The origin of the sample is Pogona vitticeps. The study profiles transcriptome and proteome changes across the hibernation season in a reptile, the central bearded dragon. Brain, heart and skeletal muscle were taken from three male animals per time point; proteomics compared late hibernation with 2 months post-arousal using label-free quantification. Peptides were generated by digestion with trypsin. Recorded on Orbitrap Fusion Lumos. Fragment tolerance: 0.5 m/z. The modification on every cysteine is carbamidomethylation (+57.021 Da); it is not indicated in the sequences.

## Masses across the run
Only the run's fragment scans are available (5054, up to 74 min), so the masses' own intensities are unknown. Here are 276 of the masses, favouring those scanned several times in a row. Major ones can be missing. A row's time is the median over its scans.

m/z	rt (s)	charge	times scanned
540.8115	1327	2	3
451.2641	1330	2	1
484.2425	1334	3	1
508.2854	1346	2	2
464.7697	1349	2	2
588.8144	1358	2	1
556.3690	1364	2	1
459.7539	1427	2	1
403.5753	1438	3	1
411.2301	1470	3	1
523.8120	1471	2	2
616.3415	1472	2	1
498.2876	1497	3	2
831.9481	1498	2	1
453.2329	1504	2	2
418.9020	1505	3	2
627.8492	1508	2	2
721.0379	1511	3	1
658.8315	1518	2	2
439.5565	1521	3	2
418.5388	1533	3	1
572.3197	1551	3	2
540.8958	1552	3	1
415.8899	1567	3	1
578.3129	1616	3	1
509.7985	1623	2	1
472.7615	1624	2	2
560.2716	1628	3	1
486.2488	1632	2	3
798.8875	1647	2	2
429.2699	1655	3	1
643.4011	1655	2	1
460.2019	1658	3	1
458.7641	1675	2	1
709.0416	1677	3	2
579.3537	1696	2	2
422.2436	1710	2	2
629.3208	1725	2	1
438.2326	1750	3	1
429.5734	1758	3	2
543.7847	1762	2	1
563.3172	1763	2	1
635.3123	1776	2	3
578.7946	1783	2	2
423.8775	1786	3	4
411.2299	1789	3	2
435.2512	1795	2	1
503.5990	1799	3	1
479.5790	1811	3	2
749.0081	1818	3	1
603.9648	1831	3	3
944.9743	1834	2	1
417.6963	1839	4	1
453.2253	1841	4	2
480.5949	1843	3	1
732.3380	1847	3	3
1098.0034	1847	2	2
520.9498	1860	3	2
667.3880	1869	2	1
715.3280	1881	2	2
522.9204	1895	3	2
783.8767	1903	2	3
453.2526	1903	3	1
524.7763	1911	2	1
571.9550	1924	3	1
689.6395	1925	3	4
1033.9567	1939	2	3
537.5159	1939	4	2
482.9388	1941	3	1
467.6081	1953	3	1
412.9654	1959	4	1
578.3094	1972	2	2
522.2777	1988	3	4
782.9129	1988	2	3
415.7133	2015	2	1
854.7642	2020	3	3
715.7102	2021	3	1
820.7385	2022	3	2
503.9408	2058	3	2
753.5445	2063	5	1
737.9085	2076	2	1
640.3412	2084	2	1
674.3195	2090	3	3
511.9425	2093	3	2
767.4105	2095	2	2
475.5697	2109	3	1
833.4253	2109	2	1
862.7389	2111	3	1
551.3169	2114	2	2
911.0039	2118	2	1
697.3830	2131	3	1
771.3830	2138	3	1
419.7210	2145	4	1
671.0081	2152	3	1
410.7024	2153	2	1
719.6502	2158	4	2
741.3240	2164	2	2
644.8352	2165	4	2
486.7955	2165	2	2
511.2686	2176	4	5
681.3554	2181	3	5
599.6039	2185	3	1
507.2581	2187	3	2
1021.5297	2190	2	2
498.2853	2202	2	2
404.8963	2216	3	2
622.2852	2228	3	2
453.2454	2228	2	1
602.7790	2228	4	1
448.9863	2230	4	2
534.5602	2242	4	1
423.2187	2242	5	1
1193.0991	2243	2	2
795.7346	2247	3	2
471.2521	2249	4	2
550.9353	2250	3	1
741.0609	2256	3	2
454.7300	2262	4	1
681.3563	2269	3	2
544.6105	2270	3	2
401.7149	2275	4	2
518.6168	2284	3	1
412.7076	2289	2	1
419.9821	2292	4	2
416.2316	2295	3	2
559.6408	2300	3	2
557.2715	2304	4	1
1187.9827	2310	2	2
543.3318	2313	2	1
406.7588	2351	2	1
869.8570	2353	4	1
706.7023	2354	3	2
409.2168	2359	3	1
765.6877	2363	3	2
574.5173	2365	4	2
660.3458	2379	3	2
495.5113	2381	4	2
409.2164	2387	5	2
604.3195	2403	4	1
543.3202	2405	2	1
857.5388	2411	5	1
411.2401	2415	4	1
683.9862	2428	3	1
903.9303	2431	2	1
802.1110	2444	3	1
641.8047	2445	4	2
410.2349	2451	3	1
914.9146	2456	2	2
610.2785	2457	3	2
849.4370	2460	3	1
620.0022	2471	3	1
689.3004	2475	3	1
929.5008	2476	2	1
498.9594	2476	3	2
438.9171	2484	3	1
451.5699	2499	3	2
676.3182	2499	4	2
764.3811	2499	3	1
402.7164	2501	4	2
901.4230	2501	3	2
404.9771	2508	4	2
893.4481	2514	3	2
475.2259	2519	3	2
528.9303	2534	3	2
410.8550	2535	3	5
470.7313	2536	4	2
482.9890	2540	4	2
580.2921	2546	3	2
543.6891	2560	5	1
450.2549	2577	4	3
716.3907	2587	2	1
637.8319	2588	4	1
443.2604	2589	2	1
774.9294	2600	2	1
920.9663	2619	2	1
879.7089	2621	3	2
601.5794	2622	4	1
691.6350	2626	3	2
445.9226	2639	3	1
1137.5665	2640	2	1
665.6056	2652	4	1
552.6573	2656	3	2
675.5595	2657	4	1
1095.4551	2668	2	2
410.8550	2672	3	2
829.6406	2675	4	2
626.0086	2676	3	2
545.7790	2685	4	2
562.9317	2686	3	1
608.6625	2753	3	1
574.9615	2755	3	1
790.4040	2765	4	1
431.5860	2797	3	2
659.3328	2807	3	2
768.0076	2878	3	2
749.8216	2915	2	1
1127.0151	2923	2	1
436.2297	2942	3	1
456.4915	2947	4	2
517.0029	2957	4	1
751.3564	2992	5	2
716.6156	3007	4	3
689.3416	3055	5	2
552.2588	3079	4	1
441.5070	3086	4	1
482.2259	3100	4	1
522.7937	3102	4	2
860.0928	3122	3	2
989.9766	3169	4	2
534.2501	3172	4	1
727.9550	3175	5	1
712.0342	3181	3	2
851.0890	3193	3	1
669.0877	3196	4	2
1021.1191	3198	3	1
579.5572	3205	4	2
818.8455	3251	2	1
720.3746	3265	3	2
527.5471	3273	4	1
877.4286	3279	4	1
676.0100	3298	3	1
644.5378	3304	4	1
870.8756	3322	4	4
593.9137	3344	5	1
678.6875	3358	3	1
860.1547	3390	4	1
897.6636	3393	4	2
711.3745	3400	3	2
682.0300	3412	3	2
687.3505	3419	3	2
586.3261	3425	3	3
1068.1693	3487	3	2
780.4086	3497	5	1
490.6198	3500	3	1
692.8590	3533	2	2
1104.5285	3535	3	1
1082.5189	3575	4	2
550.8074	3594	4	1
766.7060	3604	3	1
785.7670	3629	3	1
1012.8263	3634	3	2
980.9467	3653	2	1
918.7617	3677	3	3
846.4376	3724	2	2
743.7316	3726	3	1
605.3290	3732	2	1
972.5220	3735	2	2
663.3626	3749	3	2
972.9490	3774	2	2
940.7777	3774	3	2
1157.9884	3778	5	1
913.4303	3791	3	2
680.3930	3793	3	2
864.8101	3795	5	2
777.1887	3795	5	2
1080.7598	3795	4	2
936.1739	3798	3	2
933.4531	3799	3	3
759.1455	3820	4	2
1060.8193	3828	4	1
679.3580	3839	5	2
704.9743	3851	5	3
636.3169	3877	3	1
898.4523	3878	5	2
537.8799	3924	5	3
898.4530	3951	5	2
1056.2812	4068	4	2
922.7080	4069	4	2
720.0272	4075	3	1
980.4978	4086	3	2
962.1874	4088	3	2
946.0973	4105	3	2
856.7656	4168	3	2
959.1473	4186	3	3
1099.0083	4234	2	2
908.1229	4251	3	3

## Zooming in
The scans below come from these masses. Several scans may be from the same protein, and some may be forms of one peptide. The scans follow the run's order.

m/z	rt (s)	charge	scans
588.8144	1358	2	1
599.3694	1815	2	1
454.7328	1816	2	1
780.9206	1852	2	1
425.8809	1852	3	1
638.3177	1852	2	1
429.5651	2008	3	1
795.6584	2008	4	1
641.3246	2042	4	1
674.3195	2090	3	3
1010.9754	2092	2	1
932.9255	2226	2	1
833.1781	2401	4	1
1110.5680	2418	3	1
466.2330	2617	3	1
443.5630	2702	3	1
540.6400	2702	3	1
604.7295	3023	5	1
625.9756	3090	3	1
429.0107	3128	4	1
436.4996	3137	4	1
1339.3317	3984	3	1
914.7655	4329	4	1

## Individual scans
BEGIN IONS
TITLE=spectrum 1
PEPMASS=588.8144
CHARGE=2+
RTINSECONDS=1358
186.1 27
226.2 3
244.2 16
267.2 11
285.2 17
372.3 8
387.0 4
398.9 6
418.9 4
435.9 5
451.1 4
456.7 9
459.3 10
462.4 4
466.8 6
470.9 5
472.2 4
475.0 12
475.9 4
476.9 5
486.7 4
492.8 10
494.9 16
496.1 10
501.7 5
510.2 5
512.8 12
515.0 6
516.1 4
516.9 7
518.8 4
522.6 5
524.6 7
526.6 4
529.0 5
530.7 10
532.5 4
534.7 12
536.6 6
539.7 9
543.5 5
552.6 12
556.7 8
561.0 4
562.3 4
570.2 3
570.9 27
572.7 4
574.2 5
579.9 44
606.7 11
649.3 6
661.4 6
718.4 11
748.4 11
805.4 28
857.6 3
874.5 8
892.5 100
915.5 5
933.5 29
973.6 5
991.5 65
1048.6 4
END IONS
Top hit: GKVSGSSDSKPK
P(correct): 99%
Not ruled out: nothing close
Protein: Auxilin isoform X1 (DNAJC6, A0A6J0UR43)
Peak identities: 186.1 b2, 226.2 y2-H2O, 244.2 y2, 267.2 b3-H2O, 285.2 b3, 459.3 y4, 574.2 y5, 579.9 parent-H2O^2, 661.4 y6, 718.4 b8, 748.4 y7, 805.4 y8 or b9, 874.5 y9-H2O, 892.5 y9, 915.5 b10-H2O, 933.5 b10, 991.5 y10

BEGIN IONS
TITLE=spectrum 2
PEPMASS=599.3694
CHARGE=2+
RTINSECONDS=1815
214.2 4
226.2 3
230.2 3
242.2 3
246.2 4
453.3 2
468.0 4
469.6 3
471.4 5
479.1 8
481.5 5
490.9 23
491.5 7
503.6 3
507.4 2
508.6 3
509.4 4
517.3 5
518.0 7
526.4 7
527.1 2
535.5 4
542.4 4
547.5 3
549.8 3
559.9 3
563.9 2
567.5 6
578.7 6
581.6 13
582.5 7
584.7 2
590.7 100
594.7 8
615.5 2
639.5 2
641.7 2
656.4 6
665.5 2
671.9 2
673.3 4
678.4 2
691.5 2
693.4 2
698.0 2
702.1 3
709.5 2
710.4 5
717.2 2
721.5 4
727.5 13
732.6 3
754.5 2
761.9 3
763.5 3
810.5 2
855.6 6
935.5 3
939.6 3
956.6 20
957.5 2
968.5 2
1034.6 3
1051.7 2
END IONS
Top hit: QLTKANAPKVK
P(correct): 99%
Not ruled out: nothing close
Protein: Glutamate dehydrogenase 1, mitochondrial (GLUD1, A0A6J0ULL7)
Peak identities: 214.2 a2, 242.2 b2, 246.2 y2, 590.7 parent-H2O^2, 727.5 y7 or b7, 855.6 y8, 935.5 b9-NH3, 956.6 y9, 957.5 y9 isotope, 1034.6 b10-NH3

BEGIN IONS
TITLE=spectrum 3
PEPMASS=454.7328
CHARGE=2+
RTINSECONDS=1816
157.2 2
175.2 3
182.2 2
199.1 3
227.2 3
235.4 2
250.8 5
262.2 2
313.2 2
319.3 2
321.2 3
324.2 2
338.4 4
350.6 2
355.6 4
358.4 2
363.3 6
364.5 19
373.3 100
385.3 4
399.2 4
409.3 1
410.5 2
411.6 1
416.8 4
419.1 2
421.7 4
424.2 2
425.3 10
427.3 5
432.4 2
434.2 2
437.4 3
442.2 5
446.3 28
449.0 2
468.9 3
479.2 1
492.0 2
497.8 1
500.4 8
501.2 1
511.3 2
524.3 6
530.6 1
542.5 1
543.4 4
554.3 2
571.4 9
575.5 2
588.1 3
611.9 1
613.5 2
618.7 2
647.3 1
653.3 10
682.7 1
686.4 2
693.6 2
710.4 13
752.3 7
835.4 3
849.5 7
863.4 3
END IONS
Top hit: RVEGERY
P(correct): 90%
Not ruled out: nothing close
Protein: Tropomodulin-2 (LOC110077226, A0A6J0TB30)
Peak identities: 182.2 y1, 321.2 y2-NH3, 364.5 b6^2, 385.3 b3, 424.2 b4-H2O, 425.3 b4-NH3, 442.2 b4, 524.3 y4, 554.3 b5-NH3, 571.4 b5, 653.3 y5, 710.4 b6-NH3, 752.3 y6

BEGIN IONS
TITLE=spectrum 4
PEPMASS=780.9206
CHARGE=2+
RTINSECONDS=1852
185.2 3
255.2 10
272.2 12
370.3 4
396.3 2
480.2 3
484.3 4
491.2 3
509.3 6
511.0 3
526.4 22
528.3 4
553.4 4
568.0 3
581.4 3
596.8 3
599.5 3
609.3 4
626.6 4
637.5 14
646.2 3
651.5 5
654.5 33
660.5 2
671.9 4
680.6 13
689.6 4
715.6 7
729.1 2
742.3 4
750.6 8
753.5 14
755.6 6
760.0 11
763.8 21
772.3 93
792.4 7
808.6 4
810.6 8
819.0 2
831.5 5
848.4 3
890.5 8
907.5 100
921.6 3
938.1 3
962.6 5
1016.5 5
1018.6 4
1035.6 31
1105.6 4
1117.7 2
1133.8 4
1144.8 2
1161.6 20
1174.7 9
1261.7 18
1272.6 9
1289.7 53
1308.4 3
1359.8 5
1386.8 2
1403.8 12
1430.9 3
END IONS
Top hit: LAGQRQPGPGAQQPR
P(correct): 99%
Not ruled out: nothing close
Protein: Synapsin-1 (SYN1, A0A6J0TY68)
Peak identities: 185.2 b2, 255.2 y2-NH3, 272.2 y2, 370.3 b4, 509.3 b5-NH3, 526.4 b5, 528.3 y4, 637.5 b6-NH3, 654.5 b6, 660.5 y12^2, 753.5 y7, 772.3 parent-H2O^2, 792.4 y8-H2O, 808.6 b8, 810.6 y8, 890.5 y9-NH3, 907.5 y9, 962.6 b10, 1016.5 b11-NH3, 1018.6 y10-NH3, 1035.6 y10, 1144.8 b12-NH3, 1161.6 b12, 1174.7 y11-NH3, 1261.7 a13, 1272.6 b13-NH3, 1289.7 b13, 1359.8 y13-NH3, 1386.8 b14

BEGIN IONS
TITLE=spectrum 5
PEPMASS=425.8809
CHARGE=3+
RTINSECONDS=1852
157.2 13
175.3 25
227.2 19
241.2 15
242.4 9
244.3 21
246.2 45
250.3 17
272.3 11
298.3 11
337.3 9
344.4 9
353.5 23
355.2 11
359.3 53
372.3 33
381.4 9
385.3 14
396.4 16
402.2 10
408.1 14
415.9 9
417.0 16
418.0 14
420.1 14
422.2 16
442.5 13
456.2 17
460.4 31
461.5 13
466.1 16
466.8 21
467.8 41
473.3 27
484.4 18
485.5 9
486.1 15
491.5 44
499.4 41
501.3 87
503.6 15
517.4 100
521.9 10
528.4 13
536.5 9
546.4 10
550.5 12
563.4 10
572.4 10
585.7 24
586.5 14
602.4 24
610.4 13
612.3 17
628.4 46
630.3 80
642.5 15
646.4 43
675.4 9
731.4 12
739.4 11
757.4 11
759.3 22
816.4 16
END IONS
Top hit: SRQEEEGTLAR
P(correct): 99%
Not ruled out: nothing close
Protein: Amyloid-beta A4 precursor protein-binding family A member 1 isoform X1 (APBA1, A0ABM5FSA5)
Peak identities: 157.2 y1-H2O, 175.3 y1, 227.2 b2-NH3, 244.3 b2, 246.2 y2, 359.3 y3, 372.3 b3, 420.1 parent-H2O^3, 460.4 y4, 461.5 y4 isotope, 473.3 a4, 501.3 b4, 517.4 y5, 612.3 b5-H2O, 630.3 b5, 646.4 y6, 759.3 b6, 816.4 b7

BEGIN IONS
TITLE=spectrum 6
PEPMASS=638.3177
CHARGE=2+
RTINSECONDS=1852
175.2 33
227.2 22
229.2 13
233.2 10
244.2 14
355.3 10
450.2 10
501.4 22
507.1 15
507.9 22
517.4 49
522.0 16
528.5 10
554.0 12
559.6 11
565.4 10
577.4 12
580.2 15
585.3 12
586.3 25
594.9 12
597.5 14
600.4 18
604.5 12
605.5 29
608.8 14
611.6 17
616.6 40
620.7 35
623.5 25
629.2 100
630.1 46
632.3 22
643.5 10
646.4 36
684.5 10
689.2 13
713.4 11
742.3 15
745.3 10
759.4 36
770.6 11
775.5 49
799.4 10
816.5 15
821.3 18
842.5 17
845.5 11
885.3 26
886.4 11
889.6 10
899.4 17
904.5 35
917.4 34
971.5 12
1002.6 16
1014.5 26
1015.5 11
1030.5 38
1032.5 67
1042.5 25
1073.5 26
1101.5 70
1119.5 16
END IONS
The same neutral mass as scan 5, at another charge and at about the same time. The peaks in common include scan 5's b2, b6, b7, y1, y5 and y6.
Top hit: SRQEEEGTLAR
P(correct): 99%
Not ruled out: nothing close
Protein: Amyloid-beta A4 precursor protein-binding family A member 1 isoform X1 (APBA1, A0ABM5FSA5)
Peak identities: 175.2 y1, 227.2 b2-NH3, 229.2 y2-NH3, 244.2 b2, 355.3 b3-NH3, 517.4 y5, 594.9 y10^2, 629.2 parent-H2O^2, 646.4 y6, 742.3 b6-NH3, 759.4 b6, 775.5 y7, 799.4 b7-NH3, 816.5 b7, 899.4 b8-H2O, 904.5 y8, 917.4 b8, 1002.6 a9, 1014.5 y9-H2O, 1030.5 b9, 1032.5 y9, 1073.5 a10, 1101.5 b10

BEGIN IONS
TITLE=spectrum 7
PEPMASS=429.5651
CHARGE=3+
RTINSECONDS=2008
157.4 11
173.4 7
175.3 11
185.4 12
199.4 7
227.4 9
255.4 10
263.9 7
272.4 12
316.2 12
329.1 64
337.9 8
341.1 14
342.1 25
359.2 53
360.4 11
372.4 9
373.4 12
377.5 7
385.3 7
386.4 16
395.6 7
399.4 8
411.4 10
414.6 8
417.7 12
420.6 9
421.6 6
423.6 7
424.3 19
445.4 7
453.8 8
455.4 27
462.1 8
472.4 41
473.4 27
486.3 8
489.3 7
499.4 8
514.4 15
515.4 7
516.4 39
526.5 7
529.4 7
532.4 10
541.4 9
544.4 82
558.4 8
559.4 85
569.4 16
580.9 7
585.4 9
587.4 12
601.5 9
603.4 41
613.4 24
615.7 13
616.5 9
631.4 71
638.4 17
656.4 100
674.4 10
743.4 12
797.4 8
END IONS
Top hit: RSAASASPSLSPR
P(correct): 99%
Not ruled out: nothing close
Protein: Auxilin isoform X1 (DNAJC6, A0A6J0UR43)
Peak identities: 175.3 y1, 263.9 b6-H2O^2, 316.2 b7^2, 329.1 y6^2, 359.2 y3, 372.4 y7^2, 386.4 b4, 445.4 a5, 455.4 y4-NH3 or b5-H2O, 472.4 y4, 541.4 y5-H2O, 544.4 b6, 559.4 y5, 631.4 b7, 656.4 y6, 743.4 y7

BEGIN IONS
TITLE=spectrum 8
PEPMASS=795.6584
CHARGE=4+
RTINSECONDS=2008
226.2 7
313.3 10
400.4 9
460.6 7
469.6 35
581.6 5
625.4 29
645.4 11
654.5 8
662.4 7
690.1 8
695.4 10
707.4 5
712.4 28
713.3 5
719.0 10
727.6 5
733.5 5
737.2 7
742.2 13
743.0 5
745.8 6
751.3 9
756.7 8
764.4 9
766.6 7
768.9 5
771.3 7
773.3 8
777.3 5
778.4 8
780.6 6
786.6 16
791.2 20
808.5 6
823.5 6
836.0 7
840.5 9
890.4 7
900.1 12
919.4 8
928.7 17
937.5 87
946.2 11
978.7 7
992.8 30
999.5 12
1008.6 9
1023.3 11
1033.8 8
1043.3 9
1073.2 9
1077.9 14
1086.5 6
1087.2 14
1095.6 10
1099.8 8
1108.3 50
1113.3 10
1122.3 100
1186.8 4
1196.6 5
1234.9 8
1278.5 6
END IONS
Top hit: LAGQRQPGPGAQQPRQQGQTSAPQSPQPQR
P(correct): 99%
Not ruled out: nothing close
Protein: Synapsin-1 (SYN1, A0A6J0TY68)
Peak identities: 313.3 y5^2, 400.4 y3, 469.6 y8^2, 625.4 y5, 645.4 b13^2, 654.5 b6, 695.4 y6-NH3, 712.4 y6, 713.3 y6 isotope, 733.5 b7-H2O, 751.3 b7, 791.2 parent-H2O^4, 808.5 b8, 836.0 b16^2, 840.5 y7, 900.1 b17^2, 928.7 b18^2, 937.5 y8, 946.2 y17^2, 992.8 b19^2, 999.5 y28^3, 1008.6 y9, 1043.3 b20^2, 1086.5 b21^2, 1095.6 y10, 1113.3 b22-H2O^2, 1122.3 b22^2, 1186.8 y22^2, 1196.6 y11, 1234.9 b24^2

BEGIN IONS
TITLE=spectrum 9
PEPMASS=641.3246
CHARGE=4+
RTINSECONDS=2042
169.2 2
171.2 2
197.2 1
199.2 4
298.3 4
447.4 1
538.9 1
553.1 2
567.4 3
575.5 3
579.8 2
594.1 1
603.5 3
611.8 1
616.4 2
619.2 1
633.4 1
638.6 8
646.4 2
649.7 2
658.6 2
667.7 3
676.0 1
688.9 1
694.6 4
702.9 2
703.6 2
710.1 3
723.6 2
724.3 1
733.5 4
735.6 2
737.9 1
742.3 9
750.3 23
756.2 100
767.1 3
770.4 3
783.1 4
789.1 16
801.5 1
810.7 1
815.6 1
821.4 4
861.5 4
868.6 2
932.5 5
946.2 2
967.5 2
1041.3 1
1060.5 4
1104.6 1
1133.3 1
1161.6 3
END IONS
Top hit: TPVPSPVRSASGQHTQAQSAQSGQR
P(correct): 99%
Not ruled out: nothing close
Protein: Synapsin-1 (SYN1, A0A6J0TY68)
Peak identities: 199.2 b2, 298.3 b3, 575.5 y5, 694.6 y20^3, 723.6 y21^3, 733.5 y7, 742.3 y14^2, 756.2 y22^3, 789.1 y23^3, 861.5 y8, 932.5 y9, 1060.5 y10, 1161.6 y11

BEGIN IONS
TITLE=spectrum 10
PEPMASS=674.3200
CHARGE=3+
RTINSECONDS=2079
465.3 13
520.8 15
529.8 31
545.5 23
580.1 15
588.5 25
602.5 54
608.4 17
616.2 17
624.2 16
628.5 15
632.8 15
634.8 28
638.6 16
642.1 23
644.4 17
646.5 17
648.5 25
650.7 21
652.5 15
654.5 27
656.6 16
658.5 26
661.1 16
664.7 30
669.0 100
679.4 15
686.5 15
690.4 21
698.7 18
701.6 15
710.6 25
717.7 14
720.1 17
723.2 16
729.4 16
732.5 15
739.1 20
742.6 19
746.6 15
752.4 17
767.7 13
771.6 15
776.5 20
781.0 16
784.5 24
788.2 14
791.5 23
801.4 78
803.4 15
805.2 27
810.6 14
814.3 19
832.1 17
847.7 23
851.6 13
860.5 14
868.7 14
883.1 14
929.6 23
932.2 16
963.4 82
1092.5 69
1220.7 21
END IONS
Top hit: RSQSSSGTGDEKQAGPWSR
P(correct): 90%
Not ruled out: nothing close
Protein: 26S proteasome non-ATPase regulatory subunit 2 (PSMD2, A0ABM5G406)
Peak identities: 529.8 y9^2, 545.5 y4, 602.5 y5, 690.4 b7, 710.6 b14^2, 791.5 b8, 801.4 y7, 929.6 y8, 963.4 b10, 1092.5 b11, 1220.7 b12

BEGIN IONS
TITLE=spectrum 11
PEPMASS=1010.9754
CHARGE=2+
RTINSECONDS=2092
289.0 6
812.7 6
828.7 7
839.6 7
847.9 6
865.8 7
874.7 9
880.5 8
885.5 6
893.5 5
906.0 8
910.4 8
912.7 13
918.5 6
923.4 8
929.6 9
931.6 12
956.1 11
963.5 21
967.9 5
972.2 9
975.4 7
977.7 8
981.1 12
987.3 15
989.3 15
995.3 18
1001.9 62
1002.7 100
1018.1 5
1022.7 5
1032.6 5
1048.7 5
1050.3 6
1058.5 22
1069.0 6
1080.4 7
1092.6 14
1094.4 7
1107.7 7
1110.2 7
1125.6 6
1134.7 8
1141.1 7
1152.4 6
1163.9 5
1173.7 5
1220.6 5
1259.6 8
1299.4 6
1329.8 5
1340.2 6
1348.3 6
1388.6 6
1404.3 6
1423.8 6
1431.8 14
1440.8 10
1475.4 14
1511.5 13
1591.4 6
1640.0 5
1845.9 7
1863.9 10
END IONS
Same neutral mass as scan 10, in a different charge state and at about the same time. The peaks in common include scan 10's b10, b11, b12 and y8.
Top hit: RSQSSSGTGDEKQAGPWSR
P(correct): 90%
Not ruled out: nothing close
Protein: 26S proteasome non-ATPase regulatory subunit 2 (PSMD2, A0ABM5G406)
Peak identities: 912.7 y8-NH3, 929.6 y8, 963.5 b10, 1001.9 parent-H2O^2, 1058.5 y9, 1092.6 b11, 1173.7 y10, 1220.6 b12, 1388.6 y13, 1475.4 y14

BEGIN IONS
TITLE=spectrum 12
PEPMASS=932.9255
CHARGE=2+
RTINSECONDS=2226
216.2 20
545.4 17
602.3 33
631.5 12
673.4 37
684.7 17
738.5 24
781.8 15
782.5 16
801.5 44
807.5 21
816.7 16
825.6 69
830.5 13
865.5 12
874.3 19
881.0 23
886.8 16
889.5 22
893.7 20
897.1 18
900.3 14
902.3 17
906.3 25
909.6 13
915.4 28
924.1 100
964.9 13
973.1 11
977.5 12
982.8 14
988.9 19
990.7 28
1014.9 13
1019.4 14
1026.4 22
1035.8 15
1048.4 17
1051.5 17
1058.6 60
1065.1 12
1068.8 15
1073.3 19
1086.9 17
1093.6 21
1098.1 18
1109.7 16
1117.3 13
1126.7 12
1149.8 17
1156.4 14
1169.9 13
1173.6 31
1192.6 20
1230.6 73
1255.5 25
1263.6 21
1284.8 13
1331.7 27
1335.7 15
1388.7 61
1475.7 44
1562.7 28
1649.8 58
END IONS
Compared with scan 11, this peptide measures about 156.10 Da lighter. The peaks in common include that scan's y9, y10, y13 and y14.
Top hit: SQSSSGTGDEKQAGPWSR
P(correct): 99%
Not ruled out: nothing close
Protein: 26S proteasome non-ATPase regulatory subunit 2 (PSMD2, A0ABM5G406)
Peak identities: 216.2 b2, 545.4 y4, 602.3 y5, 673.4 y6, 738.5 y14^2, 781.8 y15^2, 801.5 y7, 825.6 y16^2, 889.5 y17^2, 924.1 parent-H2O^2, 1058.6 y9, 1173.6 y10, 1192.6 b12, 1230.6 y11, 1263.6 b13, 1331.7 y12, 1388.7 y13, 1475.7 y14, 1562.7 y15, 1649.8 y16

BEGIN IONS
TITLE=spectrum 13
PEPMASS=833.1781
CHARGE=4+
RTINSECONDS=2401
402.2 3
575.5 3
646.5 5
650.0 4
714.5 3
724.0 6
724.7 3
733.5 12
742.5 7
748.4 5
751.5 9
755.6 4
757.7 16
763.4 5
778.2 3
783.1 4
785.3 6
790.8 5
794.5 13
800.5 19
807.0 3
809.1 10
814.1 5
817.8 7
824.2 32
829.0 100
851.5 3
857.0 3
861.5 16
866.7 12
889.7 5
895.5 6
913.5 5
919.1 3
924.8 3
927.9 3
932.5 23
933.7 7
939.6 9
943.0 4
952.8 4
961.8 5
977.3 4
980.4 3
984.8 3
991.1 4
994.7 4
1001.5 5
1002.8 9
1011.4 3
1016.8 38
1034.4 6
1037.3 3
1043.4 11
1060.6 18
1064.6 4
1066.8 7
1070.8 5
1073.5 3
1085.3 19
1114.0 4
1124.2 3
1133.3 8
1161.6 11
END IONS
Relative to scan 9, this peptide measures about 767.41 Da heavier. Shared peaks include that scan's y5, y7, y8, y9, y10 and y11.
Top hit: MAQAIPRTPVPSPVRSASGQHTQAQSAQSGQR
P(correct): 99%
Not ruled out: nothing close
Protein: Synapsin-1 (SYN1, A0A6J0TY68)
Peak identities: 402.2 b4, 575.5 y5, 646.5 y6, 733.5 y7, 757.7 b22^3, 800.5 b23^3, 824.2 b24^3, 829.0 parent-H2O^4, 851.5 b8-H2O, 861.5 y8, 866.7 b25^3, 932.5 y9, 933.7 y9 isotope, 943.0 y18^2, 952.8 b19^2, 1016.8 b20^2, 1043.4 y30^3 or y10-NH3, 1060.6 y10, 1085.3 b21^2, 1133.3 y22^2, 1161.6 y11

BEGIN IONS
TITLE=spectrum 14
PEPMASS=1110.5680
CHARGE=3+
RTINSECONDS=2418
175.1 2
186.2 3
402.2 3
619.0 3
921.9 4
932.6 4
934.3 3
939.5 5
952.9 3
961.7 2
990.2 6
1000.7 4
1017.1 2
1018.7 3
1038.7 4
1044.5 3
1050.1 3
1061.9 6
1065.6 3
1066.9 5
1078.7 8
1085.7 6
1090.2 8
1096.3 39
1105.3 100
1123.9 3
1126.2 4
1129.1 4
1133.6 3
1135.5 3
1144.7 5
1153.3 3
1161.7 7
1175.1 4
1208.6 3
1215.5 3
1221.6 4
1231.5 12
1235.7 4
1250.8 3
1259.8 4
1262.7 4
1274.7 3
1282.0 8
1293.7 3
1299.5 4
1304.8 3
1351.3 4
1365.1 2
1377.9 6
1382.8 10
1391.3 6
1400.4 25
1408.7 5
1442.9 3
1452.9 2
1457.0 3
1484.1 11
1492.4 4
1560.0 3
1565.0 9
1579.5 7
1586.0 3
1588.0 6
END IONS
The same neutral mass as scan 13, at another charge and at about the same time. The peaks in common include scan 13's b4, y9 and y11.
Top hit: MAQAIPRTPVPSPVRSASGQHTQAQSAQSGQR
P(correct): 90%
Not ruled out: nothing close
Protein: Synapsin-1 (SYN1, A0A6J0TY68)
Peak identities: 402.2 b4, 932.6 y9, 1065.6 b10, 1161.7 y11, 1231.5 y24^2, 1282.0 y25^2, 1299.5 b25^2, 1484.1 y14

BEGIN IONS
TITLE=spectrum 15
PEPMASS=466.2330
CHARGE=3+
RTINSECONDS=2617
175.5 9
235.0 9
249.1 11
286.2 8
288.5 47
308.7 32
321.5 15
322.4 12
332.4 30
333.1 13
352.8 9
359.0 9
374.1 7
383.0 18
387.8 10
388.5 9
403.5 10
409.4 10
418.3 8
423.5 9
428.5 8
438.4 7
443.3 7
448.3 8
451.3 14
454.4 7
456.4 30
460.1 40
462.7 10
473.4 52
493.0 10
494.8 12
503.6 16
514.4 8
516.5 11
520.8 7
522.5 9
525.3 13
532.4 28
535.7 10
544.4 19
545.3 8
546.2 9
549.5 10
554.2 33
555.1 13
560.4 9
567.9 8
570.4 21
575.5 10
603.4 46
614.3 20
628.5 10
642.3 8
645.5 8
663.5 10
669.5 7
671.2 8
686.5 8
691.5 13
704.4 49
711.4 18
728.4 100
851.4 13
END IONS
Top hit: KTENPVNYEFR
P(correct): 99%
Not ruled out: nothing close
Protein: Thy-1 membrane glycoprotein (THY1, A0ABM5EQD4)
Peak identities: 451.3 y3, 462.7 y7^2, 473.4 b4, 570.4 b5, 614.3 y4, 669.5 b6, 728.4 y5

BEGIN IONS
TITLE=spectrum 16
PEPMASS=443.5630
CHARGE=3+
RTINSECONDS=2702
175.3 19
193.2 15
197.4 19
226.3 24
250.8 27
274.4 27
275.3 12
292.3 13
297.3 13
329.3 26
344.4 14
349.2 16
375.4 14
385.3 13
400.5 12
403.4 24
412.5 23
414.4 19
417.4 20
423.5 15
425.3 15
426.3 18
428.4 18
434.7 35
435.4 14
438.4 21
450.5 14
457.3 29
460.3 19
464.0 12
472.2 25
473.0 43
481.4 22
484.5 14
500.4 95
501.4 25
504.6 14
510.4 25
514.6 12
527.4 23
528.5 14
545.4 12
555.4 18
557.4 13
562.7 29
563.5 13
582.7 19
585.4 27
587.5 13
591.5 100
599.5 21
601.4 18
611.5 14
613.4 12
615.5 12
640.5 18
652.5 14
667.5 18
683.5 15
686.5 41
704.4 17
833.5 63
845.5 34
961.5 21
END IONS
Top hit: FGYQFTKQGPR
P(correct): 99%
Not ruled out: nothing close
Protein: Tropomodulin-2 (LOC110077226, A0A6J0TB30)
Peak identities: 175.3 y1, 329.3 y3, 417.4 y7^2, 457.3 y4, 481.4 y8^2, 585.4 y5, 591.5 y10^2, 686.5 y6, 833.5 y7, 961.5 y8

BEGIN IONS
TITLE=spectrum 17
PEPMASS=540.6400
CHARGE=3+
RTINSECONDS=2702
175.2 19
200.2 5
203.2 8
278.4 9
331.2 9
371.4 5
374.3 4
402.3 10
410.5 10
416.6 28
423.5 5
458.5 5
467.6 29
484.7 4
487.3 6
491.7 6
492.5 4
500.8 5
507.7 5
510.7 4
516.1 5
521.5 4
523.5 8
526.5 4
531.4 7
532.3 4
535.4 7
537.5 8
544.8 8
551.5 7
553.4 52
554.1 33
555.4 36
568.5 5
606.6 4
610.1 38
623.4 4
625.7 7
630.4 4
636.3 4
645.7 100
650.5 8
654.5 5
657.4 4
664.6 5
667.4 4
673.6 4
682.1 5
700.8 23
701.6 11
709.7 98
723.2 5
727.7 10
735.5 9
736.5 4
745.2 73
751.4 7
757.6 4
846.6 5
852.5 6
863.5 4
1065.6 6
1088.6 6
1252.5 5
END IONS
Top hit: MAQAIPRTPVPSPVR
P(correct): 99%
Not ruled out: nothing close
Protein: Synapsin-1 (SYN1, A0A6J0TY68)
Peak identities: 175.2 y1, 203.2 b2, 278.4 y5^2, 331.2 b3, 371.4 y3, 374.3 a4, 402.3 b4, 458.5 y4, 487.3 a5, 537.5 y5-H2O, 544.8 y10-H2O^2 or y10-NH3^2, 553.4 y10^2, 555.4 y5, 610.1 y11^2, 645.7 y12^2, 654.5 y6, 700.8 y13-H2O^2, 709.7 y13^2, 745.2 y14^2, 1065.6 b10

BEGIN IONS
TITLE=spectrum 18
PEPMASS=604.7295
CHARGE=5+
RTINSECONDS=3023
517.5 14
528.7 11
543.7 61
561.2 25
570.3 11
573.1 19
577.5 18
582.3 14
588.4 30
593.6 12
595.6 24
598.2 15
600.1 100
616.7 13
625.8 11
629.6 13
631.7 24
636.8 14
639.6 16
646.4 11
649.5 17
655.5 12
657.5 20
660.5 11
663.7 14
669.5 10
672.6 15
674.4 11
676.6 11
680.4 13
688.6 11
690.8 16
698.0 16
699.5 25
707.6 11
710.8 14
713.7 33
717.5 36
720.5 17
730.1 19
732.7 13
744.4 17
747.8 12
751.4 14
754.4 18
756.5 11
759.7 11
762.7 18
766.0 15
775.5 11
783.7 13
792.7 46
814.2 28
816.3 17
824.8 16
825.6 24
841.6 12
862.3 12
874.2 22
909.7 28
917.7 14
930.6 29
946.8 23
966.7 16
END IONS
Top hit: NVVKGEKVKPVFEEPPNPTNVEATLQR
P(correct): 90%
Not ruled out: nothing close
Protein: Tropomodulin-2 (LOC110077226, A0A6J0TB30)
Peak identities: 517.5 y4, 588.4 y5, 717.5 y6, 783.7 y14^2 or b14-H2O^2, 792.7 b14^2, 930.6 y8, 946.8 b17^2

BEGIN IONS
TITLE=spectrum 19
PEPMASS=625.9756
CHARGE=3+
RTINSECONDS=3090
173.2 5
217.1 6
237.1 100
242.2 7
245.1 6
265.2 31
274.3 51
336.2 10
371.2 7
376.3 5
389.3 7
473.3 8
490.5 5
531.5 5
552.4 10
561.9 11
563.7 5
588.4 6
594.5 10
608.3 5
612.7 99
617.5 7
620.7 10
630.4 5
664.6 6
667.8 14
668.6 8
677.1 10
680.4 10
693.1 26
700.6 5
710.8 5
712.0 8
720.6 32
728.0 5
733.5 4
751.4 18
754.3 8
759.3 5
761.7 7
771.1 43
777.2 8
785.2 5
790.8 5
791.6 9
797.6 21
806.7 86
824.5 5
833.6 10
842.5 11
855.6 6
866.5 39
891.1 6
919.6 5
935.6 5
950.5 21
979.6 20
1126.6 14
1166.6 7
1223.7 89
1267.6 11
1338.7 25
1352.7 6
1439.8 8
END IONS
Top hit: TYATSEPFIDAKYDVR
P(correct): 99%
Not ruled out: nothing close
Protein: Synapsin-1 (SYN1, A0A6J0TY68)
Peak identities: 237.1 a2, 265.2 b2, 274.3 y2, 336.2 b3, 371.2 y3-H2O, 389.3 y3, 490.5 y8^2, 552.4 y4, 612.7 y10^2, 667.8 y11-H2O^2, 677.1 y11^2, 680.4 y5, 720.6 y12^2, 733.5 y6-H2O, 751.4 y6, 771.1 y13^2, 797.6 y14-H2O^2, 806.7 y14^2, 842.5 b15-H2O^2, 866.5 y7, 979.6 y8, 1126.6 y9, 1223.7 y10, 1352.7 y11, 1439.8 y12

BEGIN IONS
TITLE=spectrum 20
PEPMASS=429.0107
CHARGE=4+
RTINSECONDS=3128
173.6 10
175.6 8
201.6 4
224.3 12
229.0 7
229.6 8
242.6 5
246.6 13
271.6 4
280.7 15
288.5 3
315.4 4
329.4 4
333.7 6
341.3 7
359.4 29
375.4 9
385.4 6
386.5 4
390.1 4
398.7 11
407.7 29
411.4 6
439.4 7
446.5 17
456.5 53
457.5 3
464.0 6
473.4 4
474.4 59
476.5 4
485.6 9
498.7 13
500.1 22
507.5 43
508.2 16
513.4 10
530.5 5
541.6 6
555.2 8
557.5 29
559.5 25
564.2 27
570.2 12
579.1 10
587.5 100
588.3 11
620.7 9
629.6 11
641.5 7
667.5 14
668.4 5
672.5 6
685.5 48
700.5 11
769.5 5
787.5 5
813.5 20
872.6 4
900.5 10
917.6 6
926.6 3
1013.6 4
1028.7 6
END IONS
Top hit: MRSVLISLKQTPLAR
P(correct): 99%
Not ruled out: nothing close
Protein: Clathrin light chain (CLTB, A0A6J0TED3)
Peak identities: 359.4 y3, 375.4 b3, 385.4 b7-H2O^2, 407.7 y7^2, 439.4 y4-NH3, 456.5 y4, 457.5 y4 isotope, 464.0 y8^2, 474.4 b4, 498.7 y9-H2O^2, 507.5 y9^2, 555.2 y10-H2O^2, 557.5 y5, 559.5 a5, 564.2 y10^2, 570.2 b10-H2O^2, 579.1 b10^2, 587.5 b5, 588.3 b5 isotope, 620.7 y11^2 or b11-H2O^2, 629.6 b11^2, 667.5 y6-H2O, 668.4 y6-H2O isotope, 685.5 y6, 700.5 b6, 787.5 b7, 813.5 y7, 900.5 b8, 926.6 y8, 1013.6 y9, 1028.7 b9

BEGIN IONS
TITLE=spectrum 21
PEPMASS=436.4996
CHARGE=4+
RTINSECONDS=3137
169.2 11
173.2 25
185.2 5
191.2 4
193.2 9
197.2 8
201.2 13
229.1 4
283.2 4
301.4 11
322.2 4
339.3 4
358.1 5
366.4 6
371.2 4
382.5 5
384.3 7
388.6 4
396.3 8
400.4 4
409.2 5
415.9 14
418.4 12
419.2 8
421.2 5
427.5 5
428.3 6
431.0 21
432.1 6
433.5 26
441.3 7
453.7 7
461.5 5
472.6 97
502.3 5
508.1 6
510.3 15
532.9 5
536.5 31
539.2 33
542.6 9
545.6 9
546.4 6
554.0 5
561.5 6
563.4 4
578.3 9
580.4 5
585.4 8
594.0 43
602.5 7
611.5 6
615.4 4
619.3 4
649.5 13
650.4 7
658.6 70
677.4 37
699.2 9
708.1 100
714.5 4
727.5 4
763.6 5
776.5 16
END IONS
Top hit: GASIVEDKLVEGLRTR
P(correct): 99%
Not ruled out: nothing close
Protein: Glutamate dehydrogenase 1, mitochondrial (GLUD1, A0A6J0ULL7)
Peak identities: 415.9 y7^2, 428.3 b5, 472.6 y8^2 or y12^3, 510.3 y13^3, 536.5 y9^2, 539.2 y14^3, 594.0 y10^2, 649.5 y11-H2O^2, 658.6 y11^2, 708.1 y12^2

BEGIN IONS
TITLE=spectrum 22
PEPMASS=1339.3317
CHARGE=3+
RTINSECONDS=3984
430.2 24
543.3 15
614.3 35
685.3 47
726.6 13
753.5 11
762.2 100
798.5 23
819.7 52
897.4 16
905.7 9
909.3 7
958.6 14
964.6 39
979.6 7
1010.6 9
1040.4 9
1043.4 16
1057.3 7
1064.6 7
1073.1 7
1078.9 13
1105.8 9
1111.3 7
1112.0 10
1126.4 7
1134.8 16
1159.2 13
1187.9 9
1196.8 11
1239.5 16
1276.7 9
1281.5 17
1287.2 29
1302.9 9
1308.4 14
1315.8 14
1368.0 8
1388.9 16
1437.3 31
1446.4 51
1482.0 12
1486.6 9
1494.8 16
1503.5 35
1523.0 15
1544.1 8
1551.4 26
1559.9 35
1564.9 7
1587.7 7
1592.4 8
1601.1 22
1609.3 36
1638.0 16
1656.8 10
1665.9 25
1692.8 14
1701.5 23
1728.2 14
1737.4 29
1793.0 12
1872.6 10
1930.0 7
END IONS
Top hit: ADEEIAALVVDNGSGMCKAGFAGDDAPRAVFPSIVGRPR
P(correct): 90%
Not ruled out: nothing close
Protein: a variant or close relative of Actin, alpha skeletal muscle (ACTA1, A0A6J0T852)
Peak identities: 726.6 y13^2, 762.2 y22^3 or y14^2, 819.7 y15^2, 905.7 y17^2, 964.6 y28^3, 1010.6 y9-H2O, 1043.4 y20^2, 1078.9 y21^2, 1126.4 b11, 1281.5 b38^3, 1315.8 y38^3, 1388.9 y27^2, 1503.5 y29^2, 1523.0 y14, 1638.0 y15, 1793.0 y17-NH3

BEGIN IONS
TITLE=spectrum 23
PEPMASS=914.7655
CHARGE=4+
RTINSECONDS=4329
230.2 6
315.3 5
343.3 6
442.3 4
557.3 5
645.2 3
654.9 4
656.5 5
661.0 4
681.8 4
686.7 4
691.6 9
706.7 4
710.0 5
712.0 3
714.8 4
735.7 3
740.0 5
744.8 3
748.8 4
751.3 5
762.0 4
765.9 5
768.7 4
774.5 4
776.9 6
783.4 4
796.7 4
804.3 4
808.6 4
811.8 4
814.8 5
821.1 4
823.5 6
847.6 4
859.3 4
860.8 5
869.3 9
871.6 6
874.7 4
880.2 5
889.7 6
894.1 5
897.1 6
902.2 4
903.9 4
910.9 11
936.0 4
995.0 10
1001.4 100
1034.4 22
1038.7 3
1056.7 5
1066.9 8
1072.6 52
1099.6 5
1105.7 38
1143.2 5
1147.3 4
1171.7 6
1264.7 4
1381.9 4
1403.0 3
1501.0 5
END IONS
Top hit: not identified

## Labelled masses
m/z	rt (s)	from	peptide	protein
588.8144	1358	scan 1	GKVSGSSDSKPK	DNAJC6
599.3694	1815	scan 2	QLTKANAPKVK	GLUD1
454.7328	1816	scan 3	RVEGERY	Tropomodulin-2 (A0A6J0TB30)
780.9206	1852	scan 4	LAGQRQPGPGAQQPR	SYN1
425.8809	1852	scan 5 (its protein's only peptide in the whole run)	SRQEEEGTLAR	APBA1 (rests on one peptide)
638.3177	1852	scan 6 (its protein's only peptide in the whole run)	SRQEEEGTLAR	APBA1 (rests on one peptide)
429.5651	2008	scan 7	RSAASASPSLSPR	DNAJC6
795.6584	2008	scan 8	LAGQRQPGPGAQQPRQQGQTSAPQSPQPQR	SYN1
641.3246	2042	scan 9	TPVPSPVRSASGQHTQAQSAQSGQR	SYN1
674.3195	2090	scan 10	RSQSSSGTGDEKQAGPWSR	PSMD2
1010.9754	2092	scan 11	RSQSSSGTGDEKQAGPWSR	PSMD2
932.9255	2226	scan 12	SQSSSGTGDEKQAGPWSR	PSMD2
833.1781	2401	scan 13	MAQAIPRTPVPSPVRSASGQHTQAQSAQSGQR	SYN1
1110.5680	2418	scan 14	MAQAIPRTPVPSPVRSASGQHTQAQSAQSGQR	SYN1
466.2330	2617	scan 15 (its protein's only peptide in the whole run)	KTENPVNYEFR	THY1 (rests on one peptide)
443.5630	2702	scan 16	FGYQFTKQGPR	Tropomodulin-2 (A0A6J0TB30)
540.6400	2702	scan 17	MAQAIPRTPVPSPVR	SYN1
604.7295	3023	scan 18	NVVKGEKVKPVFEEPPNPTNVEATLQR	Tropomodulin-2 (A0A6J0TB30)
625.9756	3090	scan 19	TYATSEPFIDAKYDVR	SYN1
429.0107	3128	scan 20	MRSVLISLKQTPLAR	CLTB
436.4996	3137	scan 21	GASIVEDKLVEGLRTR	GLUD1
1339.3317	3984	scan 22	ADEEIAALVVDNGSGMCKAGFAGDDAPRAVFPSIVGRPR	a variant or close relative of ACTA1
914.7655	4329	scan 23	unassigned	-

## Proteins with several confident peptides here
- Scans 1 and 7: 2 peptides of Auxilin isoform X1 (DNAJC6, A0A6J0UR43). These scans cover residues 660-672 and 878-889 of its 1025 residues.
- Scans 2 and 21: 2 peptides of Glutamate dehydrogenase 1, mitochondrial (GLUD1, A0A6J0ULL7). These scans cover residues 75-90 and 385-395 of its 556 residues.
- Scans 3, 16 and 18: 3 peptides of Tropomodulin-2 (LOC110077226, A0A6J0TB30). These scans cover residues 164-190, 316-326 and 344-350 of its 350 residues.
- Scans 4, 8, 9, 13, 14, 17 and 19: 6 peptides of Synapsin-1 (SYN1, A0A6J0TY68). These scans cover residues 302-317, 416-447 and 518-547 of its 730 residues.
- Scans 10, 11 and 12: 2 peptides of 26S proteasome non-ATPase regulatory subunit 2 (PSMD2, A0ABM5G406). These scans cover residues 18-36 of its 915 residues.